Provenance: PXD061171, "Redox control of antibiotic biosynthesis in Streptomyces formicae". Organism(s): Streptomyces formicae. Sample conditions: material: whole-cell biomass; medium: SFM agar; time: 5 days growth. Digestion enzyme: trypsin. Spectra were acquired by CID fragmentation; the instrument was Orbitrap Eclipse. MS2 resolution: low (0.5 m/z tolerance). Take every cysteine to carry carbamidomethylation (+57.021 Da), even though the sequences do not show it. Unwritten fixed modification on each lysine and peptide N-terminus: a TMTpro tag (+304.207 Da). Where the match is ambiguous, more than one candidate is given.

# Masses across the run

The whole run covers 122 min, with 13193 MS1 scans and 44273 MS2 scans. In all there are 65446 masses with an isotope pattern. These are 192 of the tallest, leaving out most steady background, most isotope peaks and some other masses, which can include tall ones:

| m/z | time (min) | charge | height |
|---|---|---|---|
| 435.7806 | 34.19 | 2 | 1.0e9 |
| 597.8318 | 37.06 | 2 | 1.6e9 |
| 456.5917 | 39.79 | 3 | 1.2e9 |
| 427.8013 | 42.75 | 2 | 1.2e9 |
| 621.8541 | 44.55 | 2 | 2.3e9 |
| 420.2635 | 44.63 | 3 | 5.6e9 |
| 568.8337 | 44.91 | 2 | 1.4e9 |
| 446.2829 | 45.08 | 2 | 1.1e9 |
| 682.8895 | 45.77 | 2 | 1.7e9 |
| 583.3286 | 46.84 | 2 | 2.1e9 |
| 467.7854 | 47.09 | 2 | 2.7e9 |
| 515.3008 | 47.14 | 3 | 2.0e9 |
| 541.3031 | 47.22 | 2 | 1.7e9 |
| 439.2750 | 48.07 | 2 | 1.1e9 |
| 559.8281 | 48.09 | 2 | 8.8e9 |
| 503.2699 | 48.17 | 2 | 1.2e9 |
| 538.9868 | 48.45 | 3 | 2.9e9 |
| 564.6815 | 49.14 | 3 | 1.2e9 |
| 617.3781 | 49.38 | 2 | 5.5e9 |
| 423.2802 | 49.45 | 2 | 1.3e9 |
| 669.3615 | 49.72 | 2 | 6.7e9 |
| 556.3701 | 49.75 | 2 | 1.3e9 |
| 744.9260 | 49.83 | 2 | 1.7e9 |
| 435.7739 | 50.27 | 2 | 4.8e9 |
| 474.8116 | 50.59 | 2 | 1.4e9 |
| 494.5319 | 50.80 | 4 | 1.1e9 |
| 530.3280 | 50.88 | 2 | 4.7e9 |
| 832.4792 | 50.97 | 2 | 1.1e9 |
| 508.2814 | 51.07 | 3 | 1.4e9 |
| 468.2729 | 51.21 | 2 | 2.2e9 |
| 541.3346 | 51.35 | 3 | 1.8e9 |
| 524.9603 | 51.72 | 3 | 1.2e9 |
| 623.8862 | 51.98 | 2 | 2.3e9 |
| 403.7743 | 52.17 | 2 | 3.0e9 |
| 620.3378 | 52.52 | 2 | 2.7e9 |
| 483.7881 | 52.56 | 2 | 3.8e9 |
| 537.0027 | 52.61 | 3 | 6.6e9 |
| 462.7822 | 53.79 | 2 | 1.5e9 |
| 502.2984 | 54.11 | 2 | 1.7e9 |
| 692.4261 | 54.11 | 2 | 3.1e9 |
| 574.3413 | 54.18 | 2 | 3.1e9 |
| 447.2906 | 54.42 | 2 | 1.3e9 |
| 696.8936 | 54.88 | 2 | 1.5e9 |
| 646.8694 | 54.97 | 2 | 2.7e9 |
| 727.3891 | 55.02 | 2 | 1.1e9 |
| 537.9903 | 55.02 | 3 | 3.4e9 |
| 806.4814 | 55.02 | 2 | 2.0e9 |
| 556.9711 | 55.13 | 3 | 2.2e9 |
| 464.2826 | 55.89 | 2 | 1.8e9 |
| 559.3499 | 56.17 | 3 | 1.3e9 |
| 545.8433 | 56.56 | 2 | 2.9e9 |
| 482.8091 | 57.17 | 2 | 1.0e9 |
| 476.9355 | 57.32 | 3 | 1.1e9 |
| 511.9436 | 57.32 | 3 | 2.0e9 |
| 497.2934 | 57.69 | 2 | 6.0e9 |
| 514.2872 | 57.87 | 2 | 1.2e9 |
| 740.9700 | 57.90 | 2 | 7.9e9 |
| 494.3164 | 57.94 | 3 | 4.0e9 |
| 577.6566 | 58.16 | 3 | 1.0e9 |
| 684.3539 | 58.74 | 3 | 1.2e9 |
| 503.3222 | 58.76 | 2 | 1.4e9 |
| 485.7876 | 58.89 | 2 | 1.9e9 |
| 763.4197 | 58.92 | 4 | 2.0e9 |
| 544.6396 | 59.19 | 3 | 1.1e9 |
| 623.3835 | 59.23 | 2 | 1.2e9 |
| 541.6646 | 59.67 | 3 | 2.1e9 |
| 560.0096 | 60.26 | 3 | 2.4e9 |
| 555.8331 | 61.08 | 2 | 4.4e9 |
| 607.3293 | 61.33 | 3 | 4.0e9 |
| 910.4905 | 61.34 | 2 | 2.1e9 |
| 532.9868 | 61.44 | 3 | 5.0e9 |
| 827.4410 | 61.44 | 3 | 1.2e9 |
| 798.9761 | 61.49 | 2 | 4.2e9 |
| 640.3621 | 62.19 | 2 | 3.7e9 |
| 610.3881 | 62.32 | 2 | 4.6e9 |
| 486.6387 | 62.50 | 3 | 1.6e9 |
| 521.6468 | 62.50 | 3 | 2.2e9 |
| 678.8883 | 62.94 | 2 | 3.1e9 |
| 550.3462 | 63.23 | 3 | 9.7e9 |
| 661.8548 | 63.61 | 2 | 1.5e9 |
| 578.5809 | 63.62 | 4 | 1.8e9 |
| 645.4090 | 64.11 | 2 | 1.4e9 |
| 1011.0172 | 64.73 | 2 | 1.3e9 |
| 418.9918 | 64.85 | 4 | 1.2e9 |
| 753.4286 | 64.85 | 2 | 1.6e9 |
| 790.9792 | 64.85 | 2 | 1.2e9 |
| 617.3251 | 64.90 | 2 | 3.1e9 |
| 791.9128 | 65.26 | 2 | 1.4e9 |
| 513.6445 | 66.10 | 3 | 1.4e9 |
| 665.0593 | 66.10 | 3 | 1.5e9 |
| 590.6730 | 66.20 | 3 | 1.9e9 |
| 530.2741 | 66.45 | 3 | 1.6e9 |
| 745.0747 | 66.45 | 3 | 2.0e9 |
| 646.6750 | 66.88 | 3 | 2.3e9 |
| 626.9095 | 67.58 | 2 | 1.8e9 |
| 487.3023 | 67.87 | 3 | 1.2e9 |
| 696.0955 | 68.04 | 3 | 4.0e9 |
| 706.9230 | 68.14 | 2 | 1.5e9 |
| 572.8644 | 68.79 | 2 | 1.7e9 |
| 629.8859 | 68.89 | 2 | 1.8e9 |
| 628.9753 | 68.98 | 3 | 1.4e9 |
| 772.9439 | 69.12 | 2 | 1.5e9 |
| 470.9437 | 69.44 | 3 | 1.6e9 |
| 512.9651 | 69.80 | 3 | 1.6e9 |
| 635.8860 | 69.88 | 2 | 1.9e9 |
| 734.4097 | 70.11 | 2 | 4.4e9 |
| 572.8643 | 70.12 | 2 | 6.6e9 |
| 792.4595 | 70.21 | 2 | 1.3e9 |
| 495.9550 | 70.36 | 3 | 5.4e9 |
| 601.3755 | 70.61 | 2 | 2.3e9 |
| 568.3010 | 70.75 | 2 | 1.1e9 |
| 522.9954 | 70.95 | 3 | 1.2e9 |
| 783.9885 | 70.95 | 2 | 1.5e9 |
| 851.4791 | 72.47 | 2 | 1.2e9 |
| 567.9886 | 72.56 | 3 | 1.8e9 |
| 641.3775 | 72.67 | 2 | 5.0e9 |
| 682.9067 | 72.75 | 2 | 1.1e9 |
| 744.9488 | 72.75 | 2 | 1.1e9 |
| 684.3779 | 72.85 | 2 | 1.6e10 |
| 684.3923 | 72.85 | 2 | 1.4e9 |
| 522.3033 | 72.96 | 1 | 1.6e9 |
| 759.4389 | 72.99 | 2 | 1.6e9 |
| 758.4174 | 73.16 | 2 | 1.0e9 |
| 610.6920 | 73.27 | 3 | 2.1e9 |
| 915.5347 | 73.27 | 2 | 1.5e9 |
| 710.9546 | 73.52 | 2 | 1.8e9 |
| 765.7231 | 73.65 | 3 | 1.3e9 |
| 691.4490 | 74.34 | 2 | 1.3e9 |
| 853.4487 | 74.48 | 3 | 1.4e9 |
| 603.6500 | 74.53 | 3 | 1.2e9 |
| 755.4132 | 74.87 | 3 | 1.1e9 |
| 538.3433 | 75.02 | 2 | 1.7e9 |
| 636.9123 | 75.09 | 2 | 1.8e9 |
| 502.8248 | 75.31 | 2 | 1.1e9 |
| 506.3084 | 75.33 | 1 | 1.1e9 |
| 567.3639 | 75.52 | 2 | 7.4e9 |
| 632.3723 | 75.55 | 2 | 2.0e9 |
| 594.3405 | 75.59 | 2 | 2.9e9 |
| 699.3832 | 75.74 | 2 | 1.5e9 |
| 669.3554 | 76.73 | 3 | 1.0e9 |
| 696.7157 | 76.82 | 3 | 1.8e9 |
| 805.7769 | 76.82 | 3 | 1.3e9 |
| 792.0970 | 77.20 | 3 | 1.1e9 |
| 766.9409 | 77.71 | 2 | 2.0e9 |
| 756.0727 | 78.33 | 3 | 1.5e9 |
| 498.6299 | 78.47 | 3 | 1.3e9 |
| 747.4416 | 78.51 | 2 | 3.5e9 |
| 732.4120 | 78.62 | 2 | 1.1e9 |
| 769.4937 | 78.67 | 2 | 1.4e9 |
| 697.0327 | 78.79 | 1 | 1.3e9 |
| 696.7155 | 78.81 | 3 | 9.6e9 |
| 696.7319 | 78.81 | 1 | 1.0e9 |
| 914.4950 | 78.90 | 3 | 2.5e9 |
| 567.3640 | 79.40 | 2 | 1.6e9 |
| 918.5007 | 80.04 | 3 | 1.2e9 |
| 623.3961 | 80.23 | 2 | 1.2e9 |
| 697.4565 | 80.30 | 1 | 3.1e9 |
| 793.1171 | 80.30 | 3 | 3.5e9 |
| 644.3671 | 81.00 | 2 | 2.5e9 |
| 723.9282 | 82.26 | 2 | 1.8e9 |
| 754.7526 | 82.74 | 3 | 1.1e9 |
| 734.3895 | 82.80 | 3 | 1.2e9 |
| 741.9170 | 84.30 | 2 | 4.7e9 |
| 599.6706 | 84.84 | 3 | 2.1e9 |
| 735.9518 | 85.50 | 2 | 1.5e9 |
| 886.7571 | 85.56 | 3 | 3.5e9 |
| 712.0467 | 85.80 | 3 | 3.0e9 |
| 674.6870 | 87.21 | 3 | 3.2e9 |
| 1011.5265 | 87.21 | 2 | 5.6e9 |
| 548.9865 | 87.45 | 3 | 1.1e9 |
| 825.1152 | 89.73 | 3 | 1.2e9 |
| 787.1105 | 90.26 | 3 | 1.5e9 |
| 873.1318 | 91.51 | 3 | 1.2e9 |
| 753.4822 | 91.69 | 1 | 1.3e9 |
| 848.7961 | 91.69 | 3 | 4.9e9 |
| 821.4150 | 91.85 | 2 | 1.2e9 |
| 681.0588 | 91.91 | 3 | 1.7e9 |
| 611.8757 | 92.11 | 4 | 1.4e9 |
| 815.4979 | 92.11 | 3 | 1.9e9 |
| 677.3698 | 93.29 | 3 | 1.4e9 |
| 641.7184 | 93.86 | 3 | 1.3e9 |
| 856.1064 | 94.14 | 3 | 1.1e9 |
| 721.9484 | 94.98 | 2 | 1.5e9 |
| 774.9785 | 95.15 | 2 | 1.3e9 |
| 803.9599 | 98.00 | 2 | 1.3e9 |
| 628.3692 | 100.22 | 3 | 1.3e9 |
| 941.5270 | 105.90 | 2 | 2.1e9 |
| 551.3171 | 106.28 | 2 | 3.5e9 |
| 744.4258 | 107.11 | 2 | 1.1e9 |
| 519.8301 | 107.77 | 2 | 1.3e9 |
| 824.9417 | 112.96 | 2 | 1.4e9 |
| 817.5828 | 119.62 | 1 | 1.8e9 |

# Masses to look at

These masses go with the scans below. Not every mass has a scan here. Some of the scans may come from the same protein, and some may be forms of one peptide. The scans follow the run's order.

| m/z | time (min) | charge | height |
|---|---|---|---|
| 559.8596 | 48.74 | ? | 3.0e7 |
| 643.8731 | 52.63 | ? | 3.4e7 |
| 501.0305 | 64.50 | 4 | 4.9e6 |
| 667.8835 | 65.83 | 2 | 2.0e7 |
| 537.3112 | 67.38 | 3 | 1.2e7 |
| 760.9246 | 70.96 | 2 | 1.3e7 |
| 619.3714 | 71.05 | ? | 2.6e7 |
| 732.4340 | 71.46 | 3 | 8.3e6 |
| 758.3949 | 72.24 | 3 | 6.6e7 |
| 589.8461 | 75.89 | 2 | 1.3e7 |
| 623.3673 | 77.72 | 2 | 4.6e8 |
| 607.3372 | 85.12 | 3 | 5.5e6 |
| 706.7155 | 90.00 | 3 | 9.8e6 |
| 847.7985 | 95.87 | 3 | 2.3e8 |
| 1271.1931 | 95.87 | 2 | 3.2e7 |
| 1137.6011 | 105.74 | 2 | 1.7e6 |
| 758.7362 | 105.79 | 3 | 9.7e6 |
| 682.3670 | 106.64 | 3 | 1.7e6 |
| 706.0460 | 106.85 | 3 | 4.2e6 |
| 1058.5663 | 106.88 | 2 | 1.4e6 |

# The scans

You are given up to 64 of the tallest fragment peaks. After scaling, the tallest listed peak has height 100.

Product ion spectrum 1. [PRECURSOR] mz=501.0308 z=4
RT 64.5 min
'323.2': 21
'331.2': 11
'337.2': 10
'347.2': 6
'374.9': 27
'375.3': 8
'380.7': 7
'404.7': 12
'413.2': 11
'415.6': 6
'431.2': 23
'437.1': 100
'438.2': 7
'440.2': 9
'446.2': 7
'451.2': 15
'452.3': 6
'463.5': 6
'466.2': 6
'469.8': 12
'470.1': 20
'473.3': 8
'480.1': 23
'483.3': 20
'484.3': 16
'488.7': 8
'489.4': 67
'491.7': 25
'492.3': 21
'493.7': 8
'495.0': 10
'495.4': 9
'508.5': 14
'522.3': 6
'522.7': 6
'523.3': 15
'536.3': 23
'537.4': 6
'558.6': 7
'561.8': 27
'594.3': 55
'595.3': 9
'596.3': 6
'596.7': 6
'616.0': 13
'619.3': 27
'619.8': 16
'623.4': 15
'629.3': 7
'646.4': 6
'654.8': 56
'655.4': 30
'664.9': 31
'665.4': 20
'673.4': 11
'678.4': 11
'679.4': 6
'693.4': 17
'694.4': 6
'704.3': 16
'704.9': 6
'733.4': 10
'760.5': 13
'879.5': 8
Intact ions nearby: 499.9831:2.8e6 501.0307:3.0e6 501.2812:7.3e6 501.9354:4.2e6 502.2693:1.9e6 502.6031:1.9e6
Candidate: AFAVADHQIAHVYVR
Match confidence: firm
Protein: Alkaline phosphatase family protein (KY5_6939, A0A291QKA5)
Labelled peaks: 337.2 [y5^2], 437.1 [y3 or y11^3], 489.4 [b11^3], 495.4 [a2], 523.3 [b2], 536.3 [y4], 537.4 [y4+i], 561.8 [y9^2], 594.3 [b3], 595.3 [b3+i], 619.3 [y10^2], 629.3 [b9^2], 654.8 [y11^2], 664.9 [b10^2], 673.4 [y5], 693.4 [b4], 694.4 [b4+i], 704.3 [y12^2], 733.4 [b11^2], 879.5 [b6]

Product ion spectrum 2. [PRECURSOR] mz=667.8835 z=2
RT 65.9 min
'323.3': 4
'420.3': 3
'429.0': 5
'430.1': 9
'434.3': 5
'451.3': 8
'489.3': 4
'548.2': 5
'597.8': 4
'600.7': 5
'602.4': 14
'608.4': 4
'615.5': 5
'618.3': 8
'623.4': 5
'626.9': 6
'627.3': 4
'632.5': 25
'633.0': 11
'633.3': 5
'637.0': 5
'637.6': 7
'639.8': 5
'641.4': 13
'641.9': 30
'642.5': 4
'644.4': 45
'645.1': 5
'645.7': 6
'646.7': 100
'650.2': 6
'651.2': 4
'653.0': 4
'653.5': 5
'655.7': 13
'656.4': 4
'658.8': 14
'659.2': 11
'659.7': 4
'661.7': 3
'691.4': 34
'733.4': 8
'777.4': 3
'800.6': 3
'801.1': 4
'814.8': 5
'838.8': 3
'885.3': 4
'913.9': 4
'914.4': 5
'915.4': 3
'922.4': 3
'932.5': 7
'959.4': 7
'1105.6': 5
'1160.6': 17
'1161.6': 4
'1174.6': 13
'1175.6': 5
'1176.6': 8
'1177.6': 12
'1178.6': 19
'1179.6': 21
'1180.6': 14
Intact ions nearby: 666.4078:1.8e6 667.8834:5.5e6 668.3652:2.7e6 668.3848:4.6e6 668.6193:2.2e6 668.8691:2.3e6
Candidate: ALSDAGLIDR
Match confidence: good
Protein: Bacterial bifunctional deaminase-reductase C-terminal domain-containing protein (KY5_7803, A0A291QM73)
Labelled peaks: 489.3 [b2], 627.3 [y6-NH3], 644.4 [y6], 658.8 [p-H2O^2], 691.4 [b4], 914.4 [b7-H2O], 915.4 [b7-H2O+i], 932.5 [b7], 959.4 [y9], 1160.6 [b9], 1161.6 [b9+i]

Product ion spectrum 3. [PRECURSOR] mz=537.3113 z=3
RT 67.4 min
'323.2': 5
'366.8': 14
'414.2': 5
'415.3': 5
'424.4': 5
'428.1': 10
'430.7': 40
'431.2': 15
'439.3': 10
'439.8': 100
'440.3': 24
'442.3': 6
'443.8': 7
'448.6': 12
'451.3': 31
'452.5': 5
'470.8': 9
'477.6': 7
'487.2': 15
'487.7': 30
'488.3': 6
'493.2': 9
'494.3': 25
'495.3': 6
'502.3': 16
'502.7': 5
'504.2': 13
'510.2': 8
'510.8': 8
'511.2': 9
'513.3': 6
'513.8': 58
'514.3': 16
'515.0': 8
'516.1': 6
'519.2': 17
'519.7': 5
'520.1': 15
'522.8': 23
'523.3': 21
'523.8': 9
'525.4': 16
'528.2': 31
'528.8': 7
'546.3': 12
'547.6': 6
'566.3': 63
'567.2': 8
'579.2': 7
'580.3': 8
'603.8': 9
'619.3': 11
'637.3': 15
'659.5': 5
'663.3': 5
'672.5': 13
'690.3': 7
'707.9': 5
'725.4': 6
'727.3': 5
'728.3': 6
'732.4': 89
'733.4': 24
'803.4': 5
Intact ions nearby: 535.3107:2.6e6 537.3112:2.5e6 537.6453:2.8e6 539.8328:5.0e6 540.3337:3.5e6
Candidate: AVAWPGSADK
Match confidence: firm
Protein: phospholipase D (KY5_2714c, A0A291Q7Y8)
Labelled peaks: 439.8 [y6^2], 443.8 [b6^2], 451.3 [y1], 452.5 [y1+i], 487.7 [b7^2], 513.8 [b8-H2O^2], 522.8 [b8^2], 546.3 [b3], 566.3 [y2], 567.2 [y2+i], 580.3 [b9^2], 619.3 [y3-H2O], 637.3 [y3], 732.4 [b4], 733.4 [b4+i]

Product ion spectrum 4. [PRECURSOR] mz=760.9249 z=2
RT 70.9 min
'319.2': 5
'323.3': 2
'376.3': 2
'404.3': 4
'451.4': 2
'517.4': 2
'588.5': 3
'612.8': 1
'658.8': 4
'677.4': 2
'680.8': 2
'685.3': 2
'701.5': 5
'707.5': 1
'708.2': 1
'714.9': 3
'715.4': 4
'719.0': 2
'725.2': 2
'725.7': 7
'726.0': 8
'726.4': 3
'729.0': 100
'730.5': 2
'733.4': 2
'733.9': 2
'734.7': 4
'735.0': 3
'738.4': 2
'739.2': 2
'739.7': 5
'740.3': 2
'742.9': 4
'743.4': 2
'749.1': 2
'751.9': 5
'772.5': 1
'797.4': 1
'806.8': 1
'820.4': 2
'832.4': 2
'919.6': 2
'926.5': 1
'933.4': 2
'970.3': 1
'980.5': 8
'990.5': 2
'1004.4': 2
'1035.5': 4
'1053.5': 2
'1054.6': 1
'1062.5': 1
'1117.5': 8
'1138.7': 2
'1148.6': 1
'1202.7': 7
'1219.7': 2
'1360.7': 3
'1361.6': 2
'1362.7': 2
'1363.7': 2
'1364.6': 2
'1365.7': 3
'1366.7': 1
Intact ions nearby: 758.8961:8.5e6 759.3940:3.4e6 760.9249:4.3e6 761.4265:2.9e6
Candidate: VLALAM[+15.9949]APDGSR
Match confidence: good
Protein: Tricorn protease homolog (KY5_2665c, A0A291Q885)
Labelled peaks: 319.2 [y3], 404.3 [b1], 517.4 [b2], 588.5 [b3], 701.5 [b4], 751.9 [p-H2O^2], 820.4 [y8], 919.6 [b6], 990.5 [b7], 1117.5 [y11], 1202.7 [b9]

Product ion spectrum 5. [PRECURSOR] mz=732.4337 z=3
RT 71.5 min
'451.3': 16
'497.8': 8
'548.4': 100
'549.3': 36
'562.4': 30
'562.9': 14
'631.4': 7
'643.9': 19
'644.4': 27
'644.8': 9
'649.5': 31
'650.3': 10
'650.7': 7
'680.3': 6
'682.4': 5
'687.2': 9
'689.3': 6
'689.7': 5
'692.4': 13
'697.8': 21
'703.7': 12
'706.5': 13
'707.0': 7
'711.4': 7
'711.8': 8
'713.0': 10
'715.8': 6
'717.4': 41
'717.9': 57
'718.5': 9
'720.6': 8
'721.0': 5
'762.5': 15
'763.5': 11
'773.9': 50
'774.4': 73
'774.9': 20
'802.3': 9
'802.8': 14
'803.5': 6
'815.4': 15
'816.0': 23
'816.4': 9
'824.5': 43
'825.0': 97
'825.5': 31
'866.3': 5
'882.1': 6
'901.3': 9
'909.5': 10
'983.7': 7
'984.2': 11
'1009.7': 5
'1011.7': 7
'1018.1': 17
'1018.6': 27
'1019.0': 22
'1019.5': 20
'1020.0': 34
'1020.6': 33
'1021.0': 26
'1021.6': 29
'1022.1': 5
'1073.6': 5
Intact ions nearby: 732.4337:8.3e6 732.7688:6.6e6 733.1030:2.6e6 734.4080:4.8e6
Candidate: EKGAEYFLTPK
Match confidence: firm
Protein: endopeptidase La (KY5_5324, A0A291QFF9)
Labelled peaks: 451.3 [y1], 548.4 [y2], 549.3 [y2+i], 562.4 [b5^2], 631.4 [y3-H2O], 644.4 [b6^2], 649.5 [y3], 650.3 [y3+i], 717.4 [b7^2], 762.5 [y4], 774.4 [b8^2], 824.5 [b9^2], 909.5 [y5]

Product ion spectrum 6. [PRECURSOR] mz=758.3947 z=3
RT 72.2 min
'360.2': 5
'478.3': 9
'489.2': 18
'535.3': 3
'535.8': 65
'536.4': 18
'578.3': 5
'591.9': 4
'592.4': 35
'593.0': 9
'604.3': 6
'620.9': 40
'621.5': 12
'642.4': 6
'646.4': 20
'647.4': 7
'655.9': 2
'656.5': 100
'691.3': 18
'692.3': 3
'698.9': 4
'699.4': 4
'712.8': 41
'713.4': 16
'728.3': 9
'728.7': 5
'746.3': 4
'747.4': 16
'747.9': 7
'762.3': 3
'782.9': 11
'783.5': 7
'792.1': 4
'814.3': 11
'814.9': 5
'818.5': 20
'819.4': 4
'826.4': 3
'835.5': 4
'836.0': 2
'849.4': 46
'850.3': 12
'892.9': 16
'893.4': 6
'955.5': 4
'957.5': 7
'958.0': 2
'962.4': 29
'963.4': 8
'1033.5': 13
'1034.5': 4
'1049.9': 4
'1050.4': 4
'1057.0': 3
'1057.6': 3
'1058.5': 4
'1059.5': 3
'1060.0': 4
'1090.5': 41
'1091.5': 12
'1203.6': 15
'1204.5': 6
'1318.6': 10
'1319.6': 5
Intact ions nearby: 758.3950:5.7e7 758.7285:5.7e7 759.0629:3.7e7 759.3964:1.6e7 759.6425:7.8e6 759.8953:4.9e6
Candidate: IIDTAHDLGALSASDEGQR
Match confidence: firm
Protein: Aminoglycoside 2'-N-acetyltransferase Aac (KY5_5685, A0A291QGY5)
Labelled peaks: 360.2 [y3], 478.3 [b6^2], 489.2 [y4], 535.8 [b7^2], 592.4 [b8^2], 604.3 [y5], 620.9 [b9^2], 646.4 [b3], 656.5 [b10^2], 691.3 [y6], 692.3 [y6+i], 712.8 [b11^2], 728.3 [y14^2], 747.4 [b4 or b12-H2O^2], 762.3 [y7], 782.9 [b13-H2O^2], 792.1 [b13^2], 814.3 [y16^2], 818.5 [b5], 819.4 [b5+i], 835.5 [b14^2], 849.4 [y8], 850.3 [y8+i], 892.9 [b15^2], 955.5 [b6], 957.5 [b16^2], 962.4 [y9], 963.4 [y9+i], 1033.5 [y10], 1034.5 [y10+i], 1090.5 [y11], 1091.5 [y11+i], 1203.6 [y12], 1204.5 [y12+i], 1318.6 [y13], 1319.6 [y13+i]

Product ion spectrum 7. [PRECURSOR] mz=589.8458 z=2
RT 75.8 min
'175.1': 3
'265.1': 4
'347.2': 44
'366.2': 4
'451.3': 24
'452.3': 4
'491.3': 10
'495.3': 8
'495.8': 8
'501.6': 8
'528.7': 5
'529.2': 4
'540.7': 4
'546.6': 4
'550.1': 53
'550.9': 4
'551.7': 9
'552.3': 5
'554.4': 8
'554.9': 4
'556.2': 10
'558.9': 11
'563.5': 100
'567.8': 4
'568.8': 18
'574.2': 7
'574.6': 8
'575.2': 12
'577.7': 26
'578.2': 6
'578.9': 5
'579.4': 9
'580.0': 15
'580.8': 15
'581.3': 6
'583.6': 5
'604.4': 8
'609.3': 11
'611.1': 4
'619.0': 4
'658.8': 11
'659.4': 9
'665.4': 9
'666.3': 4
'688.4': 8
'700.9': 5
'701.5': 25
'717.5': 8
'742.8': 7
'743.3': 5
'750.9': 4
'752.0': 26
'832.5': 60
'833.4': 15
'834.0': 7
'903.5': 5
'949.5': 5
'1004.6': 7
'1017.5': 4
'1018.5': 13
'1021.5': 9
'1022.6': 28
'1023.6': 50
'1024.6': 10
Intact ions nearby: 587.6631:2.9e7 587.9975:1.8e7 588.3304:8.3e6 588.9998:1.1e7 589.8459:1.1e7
Candidate: WIIDATR
Match confidence: firm
Protein: Alkaline phosphatase family protein (KY5_6939, A0A291QKA5)
Labelled peaks: 175.1 [y1], 347.2 [y3], 491.3 [b1], 575.2 [y5], 580.8 [p-H2O^2], 604.4 [b2], 688.4 [y6], 717.5 [b3], 832.5 [b4], 833.4 [b4+i], 903.5 [b5], 1004.6 [b6]

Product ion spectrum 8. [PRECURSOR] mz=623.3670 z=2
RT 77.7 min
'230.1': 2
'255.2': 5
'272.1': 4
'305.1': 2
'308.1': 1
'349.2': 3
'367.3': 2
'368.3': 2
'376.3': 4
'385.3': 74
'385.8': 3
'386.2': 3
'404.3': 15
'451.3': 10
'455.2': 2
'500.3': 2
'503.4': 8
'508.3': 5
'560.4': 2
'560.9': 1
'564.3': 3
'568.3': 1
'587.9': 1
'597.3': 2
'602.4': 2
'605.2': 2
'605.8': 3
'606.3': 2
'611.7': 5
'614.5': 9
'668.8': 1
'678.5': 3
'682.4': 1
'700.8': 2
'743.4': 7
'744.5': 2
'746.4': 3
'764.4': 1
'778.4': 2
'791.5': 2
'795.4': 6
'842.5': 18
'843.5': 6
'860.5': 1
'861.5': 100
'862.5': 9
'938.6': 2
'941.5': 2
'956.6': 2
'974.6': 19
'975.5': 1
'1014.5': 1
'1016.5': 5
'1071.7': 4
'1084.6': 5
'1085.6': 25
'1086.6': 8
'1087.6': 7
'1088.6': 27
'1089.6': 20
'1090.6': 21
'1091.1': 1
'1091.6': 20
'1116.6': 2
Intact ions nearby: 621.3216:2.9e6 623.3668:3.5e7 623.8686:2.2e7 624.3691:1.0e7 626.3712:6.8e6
Candidate: VVGWDLPR
Match confidence: firm
Protein: Tricorn protease homolog (KY5_2665c, A0A291Q885)
Labelled peaks: 255.2 [y2-NH3], 272.1 [y2], 376.3 [a1], 385.3 [y3], 404.3 [b1], 503.4 [b2], 614.5 [p-H2O^2], 743.4 [y6], 744.5 [y6+i], 746.4 [b4], 842.5 [y7], 861.5 [b5], 862.5 [b5+i], 956.6 [b6-H2O], 974.6 [b6], 975.5 [b6+i], 1071.7 [b7]

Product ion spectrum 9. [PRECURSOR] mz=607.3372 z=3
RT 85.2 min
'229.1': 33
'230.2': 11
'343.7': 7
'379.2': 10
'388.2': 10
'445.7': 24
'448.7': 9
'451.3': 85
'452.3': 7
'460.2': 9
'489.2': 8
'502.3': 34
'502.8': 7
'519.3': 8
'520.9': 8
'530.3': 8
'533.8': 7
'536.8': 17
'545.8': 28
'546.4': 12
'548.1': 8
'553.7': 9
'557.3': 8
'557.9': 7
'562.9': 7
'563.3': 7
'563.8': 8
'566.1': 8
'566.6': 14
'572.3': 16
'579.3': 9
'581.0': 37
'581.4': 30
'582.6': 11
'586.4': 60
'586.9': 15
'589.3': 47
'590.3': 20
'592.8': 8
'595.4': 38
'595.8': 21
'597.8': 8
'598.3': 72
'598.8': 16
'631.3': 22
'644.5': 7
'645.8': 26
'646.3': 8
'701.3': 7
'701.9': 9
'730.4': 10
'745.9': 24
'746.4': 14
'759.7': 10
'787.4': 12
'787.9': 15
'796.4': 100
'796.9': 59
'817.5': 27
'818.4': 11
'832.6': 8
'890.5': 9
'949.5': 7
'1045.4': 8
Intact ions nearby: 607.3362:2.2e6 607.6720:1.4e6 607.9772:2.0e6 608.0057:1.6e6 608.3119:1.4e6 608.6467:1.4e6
Candidate: LANTADLSVTEATPL
Match confidence: good
Protein: Tricorn protease homolog (KY5_2665c, A0A291Q885)
Labelled peaks: 229.1 [y2], 489.2 [b2], 502.3 [b7^2], 530.3 [y5], 536.8 [b8-H2O^2], 545.8 [b8^2], 586.4 [b9-H2O^2 or b3-NH3], 595.4 [b9^2], 631.3 [y6], 645.8 [b10^2], 701.3 [b11-H2O^2], 730.4 [y7], 745.9 [b12^2], 796.4 [b13^2], 817.5 [y8], 818.4 [y8+i], 890.5 [b6], 1045.4 [y10]

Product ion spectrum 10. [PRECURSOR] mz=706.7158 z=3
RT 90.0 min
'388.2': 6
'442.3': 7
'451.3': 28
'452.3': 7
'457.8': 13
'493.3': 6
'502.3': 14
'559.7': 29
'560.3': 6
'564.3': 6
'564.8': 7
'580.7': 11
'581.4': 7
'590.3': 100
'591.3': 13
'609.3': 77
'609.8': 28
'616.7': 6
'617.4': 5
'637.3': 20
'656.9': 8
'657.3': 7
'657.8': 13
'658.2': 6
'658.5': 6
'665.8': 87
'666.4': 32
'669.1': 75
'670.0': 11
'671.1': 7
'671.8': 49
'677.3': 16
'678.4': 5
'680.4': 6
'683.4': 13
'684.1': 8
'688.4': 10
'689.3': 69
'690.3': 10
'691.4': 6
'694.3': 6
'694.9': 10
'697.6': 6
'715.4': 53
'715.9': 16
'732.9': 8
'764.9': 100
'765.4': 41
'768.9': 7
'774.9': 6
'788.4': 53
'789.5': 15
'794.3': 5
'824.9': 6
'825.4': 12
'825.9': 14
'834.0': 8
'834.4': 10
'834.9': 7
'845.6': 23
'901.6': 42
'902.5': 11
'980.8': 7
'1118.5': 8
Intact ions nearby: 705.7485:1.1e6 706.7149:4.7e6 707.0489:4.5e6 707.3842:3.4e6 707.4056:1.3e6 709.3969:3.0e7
Candidate: AWDPSAADVIVVPGGGFR
Match confidence: good
Protein: ThiJ/PfpI family protein (KY5_7926c, A0A291QN69)
Labelled peaks: 451.3 [y9^2], 493.3 [y5], 502.3 [b7^2], 590.3 [y6], 591.3 [y6+i], 609.3 [b9^2], 656.9 [b10-H2O^2], 665.8 [b10^2], 677.3 [b3], 678.4 [b3+i], 689.3 [y7], 690.3 [y7+i], 715.4 [b11^2], 764.9 [b12^2], 788.4 [y8], 789.5 [y8+i], 901.6 [y9], 902.5 [y9+i], 1118.5 [b8]

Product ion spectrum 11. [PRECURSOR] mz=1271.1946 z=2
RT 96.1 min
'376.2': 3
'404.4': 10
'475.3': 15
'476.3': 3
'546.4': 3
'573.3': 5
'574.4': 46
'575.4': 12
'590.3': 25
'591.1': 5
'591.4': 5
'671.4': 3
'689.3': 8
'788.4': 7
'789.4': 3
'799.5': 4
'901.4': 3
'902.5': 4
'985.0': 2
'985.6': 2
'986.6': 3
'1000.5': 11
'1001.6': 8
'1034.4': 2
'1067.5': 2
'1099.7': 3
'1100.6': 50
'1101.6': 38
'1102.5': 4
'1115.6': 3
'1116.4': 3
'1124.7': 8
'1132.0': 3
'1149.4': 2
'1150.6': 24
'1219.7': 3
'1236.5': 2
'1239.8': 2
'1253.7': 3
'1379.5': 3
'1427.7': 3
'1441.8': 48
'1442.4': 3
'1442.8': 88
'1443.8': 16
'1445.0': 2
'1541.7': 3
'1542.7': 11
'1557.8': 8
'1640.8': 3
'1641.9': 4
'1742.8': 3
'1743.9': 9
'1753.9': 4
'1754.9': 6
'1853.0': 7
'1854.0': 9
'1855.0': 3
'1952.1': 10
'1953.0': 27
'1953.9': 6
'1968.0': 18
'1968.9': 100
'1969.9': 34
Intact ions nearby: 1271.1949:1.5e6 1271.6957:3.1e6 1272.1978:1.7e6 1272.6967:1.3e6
Relative to scan 10, this peptide measures about 423.25 Da heavier. Shared peaks include scan 10's y6, y7, y8 and y9. Moved by the same mass: that scan's b3 to 1100.6 (b8 here), b8 to 1541.7 (b13 here).
Candidate: VAVPGAWDPSAADVIVVPGGGFR
Match confidence: firm
Protein: ThiJ/PfpI family protein (KY5_7926c, A0A291QN69)
Labelled peaks: 376.2 [a1], 404.4 [b1], 475.3 [b2], 546.4 [a3], 573.3 [y6-NH3], 574.4 [b3], 575.4 [b3+i], 590.3 [y6], 591.1 [y6+i], 689.3 [y7], 788.4 [y8], 789.4 [y8+i], 799.5 [b6], 901.4 [y9], 985.6 [b7], 1000.5 [y10], 1001.6 [y10+i], 1100.6 [b8], 1101.6 [b8+i], 1115.6 [y11], 1116.4 [y11+i], 1239.8 [y13-H2O], 1441.8 [y15], 1541.7 [b13], 1640.8 [b14], 1641.9 [b14+i], 1742.8 [y17], 1753.9 [b15], 1854.0 [y19-NH3], 1855.0 [y19-NH3+i], 1952.1 [b17], 1968.0 [y20]

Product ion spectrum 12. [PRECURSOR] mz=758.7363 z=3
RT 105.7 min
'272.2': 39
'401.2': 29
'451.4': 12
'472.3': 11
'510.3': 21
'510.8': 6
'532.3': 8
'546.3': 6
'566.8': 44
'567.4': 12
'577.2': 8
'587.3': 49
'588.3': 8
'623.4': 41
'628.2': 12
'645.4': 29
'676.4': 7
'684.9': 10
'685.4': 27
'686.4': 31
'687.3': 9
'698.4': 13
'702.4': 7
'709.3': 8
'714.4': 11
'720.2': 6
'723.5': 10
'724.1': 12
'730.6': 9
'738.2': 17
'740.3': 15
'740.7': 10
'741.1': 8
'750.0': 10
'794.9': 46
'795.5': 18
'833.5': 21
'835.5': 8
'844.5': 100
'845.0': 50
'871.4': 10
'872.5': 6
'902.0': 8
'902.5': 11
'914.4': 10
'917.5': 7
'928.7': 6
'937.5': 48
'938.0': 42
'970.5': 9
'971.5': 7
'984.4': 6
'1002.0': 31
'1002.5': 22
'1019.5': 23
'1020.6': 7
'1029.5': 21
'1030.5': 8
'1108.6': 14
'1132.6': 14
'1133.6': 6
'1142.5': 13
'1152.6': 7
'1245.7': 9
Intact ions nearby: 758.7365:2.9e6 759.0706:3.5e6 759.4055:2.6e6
Candidate: ASAGELWLLDDLVDAEPR
Match confidence: firm
Protein: Tricorn protease homolog (KY5_2665c, A0A291Q885)
Labelled peaks: 272.2 [y2], 401.2 [y3], 472.3 [y4], 510.3 [b7^2], 566.8 [b8^2], 587.3 [y5], 588.3 [y5+i], 623.4 [b9^2], 628.2 [y11^2], 686.4 [y6], 687.3 [y6+i], 702.4 [b5-H2O], 794.9 [b12^2], 833.5 [b6], 835.5 [b13-H2O^2], 844.5 [b13^2], 871.4 [y15^2], 902.0 [b14^2], 914.4 [y8], 928.7 [b15-H2O^2], 937.5 [b15^2], 1002.0 [b16^2], 1019.5 [b7], 1020.6 [b7+i], 1029.5 [y9], 1030.5 [y9+i], 1132.6 [b8], 1133.6 [b8+i], 1142.5 [y10], 1245.7 [b9]

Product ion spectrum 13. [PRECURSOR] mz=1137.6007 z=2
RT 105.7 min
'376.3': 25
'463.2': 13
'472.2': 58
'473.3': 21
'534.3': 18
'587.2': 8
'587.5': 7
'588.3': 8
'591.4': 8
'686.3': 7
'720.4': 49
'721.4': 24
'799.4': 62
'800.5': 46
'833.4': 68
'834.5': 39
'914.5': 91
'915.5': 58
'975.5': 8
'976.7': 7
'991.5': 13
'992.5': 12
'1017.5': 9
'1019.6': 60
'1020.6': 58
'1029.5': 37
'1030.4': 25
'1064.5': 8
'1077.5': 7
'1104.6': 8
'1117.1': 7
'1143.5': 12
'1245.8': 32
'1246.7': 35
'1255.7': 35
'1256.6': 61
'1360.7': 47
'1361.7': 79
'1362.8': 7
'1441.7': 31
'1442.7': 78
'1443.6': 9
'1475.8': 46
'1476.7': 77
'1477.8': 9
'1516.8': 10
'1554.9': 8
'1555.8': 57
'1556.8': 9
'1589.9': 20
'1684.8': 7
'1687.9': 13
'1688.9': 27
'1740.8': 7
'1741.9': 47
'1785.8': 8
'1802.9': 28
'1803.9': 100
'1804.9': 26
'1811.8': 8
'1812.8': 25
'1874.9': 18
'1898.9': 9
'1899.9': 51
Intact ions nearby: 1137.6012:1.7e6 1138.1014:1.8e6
Same neutral mass as scan 12, in a different charge state and at about the same time. The peaks in common include that scan's b6, b7, b9, y4, y5, y6, y8 and y9.
Candidate: ASAGELWLLDDLVDAEPR
Match confidence: firm
Protein: Tricorn protease homolog (KY5_2665c, A0A291Q885)
Labelled peaks: 376.3 [b1], 463.2 [b2], 472.2 [y4], 473.3 [y4+i], 534.3 [b3], 587.2 [y5], 591.4 [b4], 686.3 [y6], 720.4 [b5], 799.4 [y7], 833.4 [b6], 834.5 [b6+i], 914.5 [y8], 915.5 [y8+i], 991.5 [a7], 1019.6 [b7], 1029.5 [y9], 1030.4 [y9+i], 1104.6 [a8], 1245.8 [b9], 1255.7 [y11], 1360.7 [b10], 1441.7 [y12], 1475.8 [b11], 1554.9 [y13], 1687.9 [b13], 1740.8 [y15], 1802.9 [b14], 1811.8 [y16], 1898.9 [y17]

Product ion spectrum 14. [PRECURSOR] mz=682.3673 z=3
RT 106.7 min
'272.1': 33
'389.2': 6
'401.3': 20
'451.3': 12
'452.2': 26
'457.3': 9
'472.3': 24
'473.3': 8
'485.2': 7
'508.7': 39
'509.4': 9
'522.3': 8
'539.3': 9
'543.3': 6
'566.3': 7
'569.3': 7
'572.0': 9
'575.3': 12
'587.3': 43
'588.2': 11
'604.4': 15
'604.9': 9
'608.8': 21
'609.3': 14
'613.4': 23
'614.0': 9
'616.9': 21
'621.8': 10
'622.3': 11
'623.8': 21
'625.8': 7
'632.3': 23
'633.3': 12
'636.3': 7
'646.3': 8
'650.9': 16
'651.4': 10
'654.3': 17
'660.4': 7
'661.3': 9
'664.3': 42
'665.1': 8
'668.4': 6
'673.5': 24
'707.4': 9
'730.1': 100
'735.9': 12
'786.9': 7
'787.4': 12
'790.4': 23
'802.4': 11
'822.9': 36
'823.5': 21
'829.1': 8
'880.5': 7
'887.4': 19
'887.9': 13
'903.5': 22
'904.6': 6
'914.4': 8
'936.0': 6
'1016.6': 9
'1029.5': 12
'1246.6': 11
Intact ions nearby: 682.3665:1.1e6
Against scan 13, the neutral mass is about 229.11 Da lighter. The peaks in common include scan 13's y4, y5, y8 and y9. Shifted by that mass: that scan's b6 to 604.4 (b3 here), b7 to 790.4 (b4 here), b9 to 1016.6 (b6 here), b11 to 1246.6 (b8 here).
Candidate: GELWLLDDLVDAEPR
Match confidence: firm
Protein: Tricorn protease homolog (KY5_2665c, A0A291Q885)
Labelled peaks: 272.1 [y2], 401.3 [y3], 472.3 [y4], 508.7 [b6^2], 566.3 [b7^2], 569.3 [y5-H2O], 572.0 [y10^2], 587.3 [y5], 588.2 [y5+i], 604.4 [b3], 623.8 [b8^2], 668.4 [y6-H2O], 730.1 [b10^2], 787.4 [b11^2], 790.4 [b4], 822.9 [b12^2], 887.4 [b13^2], 903.5 [b5], 904.6 [b5+i], 914.4 [y8], 936.0 [b14^2], 1016.6 [b6], 1029.5 [y9], 1246.6 [b8]

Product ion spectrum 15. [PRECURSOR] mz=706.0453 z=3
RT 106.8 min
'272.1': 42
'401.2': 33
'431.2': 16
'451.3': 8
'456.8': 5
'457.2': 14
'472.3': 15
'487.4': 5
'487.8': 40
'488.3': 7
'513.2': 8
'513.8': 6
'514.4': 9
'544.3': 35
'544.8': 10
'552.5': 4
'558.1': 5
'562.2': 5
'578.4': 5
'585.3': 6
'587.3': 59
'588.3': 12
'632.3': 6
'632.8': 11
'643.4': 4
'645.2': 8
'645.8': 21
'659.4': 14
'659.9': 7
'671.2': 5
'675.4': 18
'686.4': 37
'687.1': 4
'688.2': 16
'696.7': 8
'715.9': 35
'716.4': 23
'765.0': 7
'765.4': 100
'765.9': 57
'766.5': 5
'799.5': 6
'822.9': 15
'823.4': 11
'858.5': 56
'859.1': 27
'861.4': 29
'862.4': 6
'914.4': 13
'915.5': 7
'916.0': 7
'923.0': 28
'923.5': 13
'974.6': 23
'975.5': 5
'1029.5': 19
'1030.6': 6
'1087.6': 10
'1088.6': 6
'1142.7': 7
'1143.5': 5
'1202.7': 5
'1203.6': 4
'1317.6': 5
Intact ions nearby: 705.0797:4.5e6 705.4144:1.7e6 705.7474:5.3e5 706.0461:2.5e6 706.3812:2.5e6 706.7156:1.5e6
Relative to scan 14, this peptide measures about 71.03 Da heavier. Recurring here: scan 14's y2, y3, y4, y5, y8 and y9. Shifted by that mass: that scan's b3 to 675.4 (b4 here), b4 to 861.4 (b5 here), b5 to 974.6 (b6 here), b6 to 1087.6 (b7 here), b8 to 1317.6 (b9 here).
Candidate: AGELWLLDDLVDAEPR
Match confidence: firm
Protein: Tricorn protease homolog (KY5_2665c, A0A291Q885)
Labelled peaks: 272.1 [y2], 401.2 [y3], 472.3 [y4], 487.8 [b6^2], 544.3 [b3-H2O or b7^2], 562.2 [b3], 587.3 [y5], 588.3 [y5+i], 659.4 [b9^2], 675.4 [b4], 686.4 [y6], 715.9 [b10^2], 765.4 [b11^2], 799.5 [y7], 822.9 [b12^2], 858.5 [b13^2], 861.4 [b5], 862.4 [b5+i], 914.4 [y8], 915.5 [y8+i], 923.0 [b14^2], 974.6 [b6], 975.5 [b6+i], 1029.5 [y9], 1030.6 [y9+i], 1087.6 [b7], 1088.6 [b7+i], 1142.7 [y10], 1143.5 [y10+i], 1202.7 [b8], 1203.6 [b8+i], 1317.6 [b9]

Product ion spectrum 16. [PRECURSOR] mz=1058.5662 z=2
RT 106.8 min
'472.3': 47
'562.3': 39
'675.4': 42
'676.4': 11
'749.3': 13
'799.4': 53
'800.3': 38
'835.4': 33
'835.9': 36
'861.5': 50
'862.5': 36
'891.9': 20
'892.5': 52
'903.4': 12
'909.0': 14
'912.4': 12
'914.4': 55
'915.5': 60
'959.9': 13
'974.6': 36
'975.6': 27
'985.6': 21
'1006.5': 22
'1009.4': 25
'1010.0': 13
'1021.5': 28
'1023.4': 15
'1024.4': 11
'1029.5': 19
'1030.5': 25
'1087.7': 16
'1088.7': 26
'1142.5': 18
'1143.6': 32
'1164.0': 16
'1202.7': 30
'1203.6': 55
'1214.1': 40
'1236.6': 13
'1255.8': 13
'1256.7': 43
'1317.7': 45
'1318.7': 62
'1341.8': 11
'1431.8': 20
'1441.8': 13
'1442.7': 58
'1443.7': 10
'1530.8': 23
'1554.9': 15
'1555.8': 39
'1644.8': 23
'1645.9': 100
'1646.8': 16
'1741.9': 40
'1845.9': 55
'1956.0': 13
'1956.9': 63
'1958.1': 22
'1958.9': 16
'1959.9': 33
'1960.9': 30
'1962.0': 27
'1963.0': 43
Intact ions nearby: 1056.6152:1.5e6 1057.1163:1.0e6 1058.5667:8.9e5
Same neutral mass as scan 15, in a different charge state and at about the same time. Shared peaks include that scan's b7, b8, b9, y4, y7, y8, y9 and y10.
Candidate: AGELWLLDDLVDAEPR
Match confidence: firm
Protein: Tricorn protease homolog (KY5_2665c, A0A291Q885)
Labelled peaks: 472.3 [y4], 562.3 [b3], 675.4 [b4], 676.4 [b4+i], 799.4 [y7], 861.5 [b5], 914.4 [y8], 974.6 [b6], 975.6 [b6+i], 1029.5 [y9], 1087.7 [b7], 1142.5 [y10], 1202.7 [b8], 1255.8 [y11], 1317.7 [b9], 1441.8 [y12], 1554.9 [y13], 1644.8 [b12]

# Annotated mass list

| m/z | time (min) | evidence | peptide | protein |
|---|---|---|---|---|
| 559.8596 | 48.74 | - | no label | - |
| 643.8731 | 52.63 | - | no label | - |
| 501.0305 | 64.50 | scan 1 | AFAVADHQIAHVYVR | Alkaline phosphatase family protein (A0A291QKA5) |
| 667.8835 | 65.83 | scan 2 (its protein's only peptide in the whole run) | ALSDAGLIDR | Bacterial bifunctional deaminase-reductase C-terminal domain-containing protein (A0A291QM73) (rests on one peptide) |
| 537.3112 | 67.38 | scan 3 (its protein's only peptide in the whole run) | AVAWPGSADK | phospholipase D (A0A291Q7Y8) (rests on one peptide) |
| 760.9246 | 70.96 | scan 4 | VLALAM[+15.9949]APDGSR | Tricorn protease homolog (A0A291Q885) |
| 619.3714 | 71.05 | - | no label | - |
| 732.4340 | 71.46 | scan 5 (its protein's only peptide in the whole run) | EKGAEYFLTPK | endopeptidase La (A0A291QFF9) (rests on one peptide) |
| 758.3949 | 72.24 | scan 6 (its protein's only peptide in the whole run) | IIDTAHDLGALSASDEGQR | Aminoglycoside 2'-N-acetyltransferase Aac (A0A291QGY5) (rests on one peptide) |
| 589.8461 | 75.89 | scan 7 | WIIDATR | Alkaline phosphatase family protein (A0A291QKA5) |
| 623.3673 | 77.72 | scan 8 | VVGWDLPR | Tricorn protease homolog (A0A291Q885) |
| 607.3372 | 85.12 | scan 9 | LANTADLSVTEATPL | Tricorn protease homolog (A0A291Q885) |
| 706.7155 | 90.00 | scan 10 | AWDPSAADVIVVPGGGFR | ThiJ/PfpI family protein (A0A291QN69) |
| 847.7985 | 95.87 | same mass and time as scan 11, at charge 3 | VAVPGAWDPSAADVIVVPGGGFR | ThiJ/PfpI family protein (A0A291QN69) |
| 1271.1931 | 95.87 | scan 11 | VAVPGAWDPSAADVIVVPGGGFR | ThiJ/PfpI family protein (A0A291QN69) |
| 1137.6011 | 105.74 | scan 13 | ASAGELWLLDDLVDAEPR | Tricorn protease homolog (A0A291Q885) |
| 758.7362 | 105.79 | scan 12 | ASAGELWLLDDLVDAEPR | Tricorn protease homolog (A0A291Q885) |
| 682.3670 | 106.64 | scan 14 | GELWLLDDLVDAEPR | Tricorn protease homolog (A0A291Q885) |
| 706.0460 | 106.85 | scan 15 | AGELWLLDDLVDAEPR | Tricorn protease homolog (A0A291Q885) |
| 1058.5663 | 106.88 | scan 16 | AGELWLLDDLVDAEPR | Tricorn protease homolog (A0A291Q885) |

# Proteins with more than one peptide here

- Scans 1 and 7: 2 peptides of Alkaline phosphatase family protein (KY5_6939, A0A291QKA5). These scans cover residues 172-178 and 280-294 of its 458 residues.
- Scans 4, 8, 9, 12, 13, 14, 15 and 16: 6 peptides of Tricorn protease homolog (KY5_2665c, A0A291Q885). These scans cover residues 254-271, 387-398, 456-470 and 934-941 of its 1075 residues.
- Scans 10 and 11: 2 peptides of ThiJ/PfpI family protein (KY5_7926c, A0A291QN69). These scans cover residues 87-109 of its 235 residues.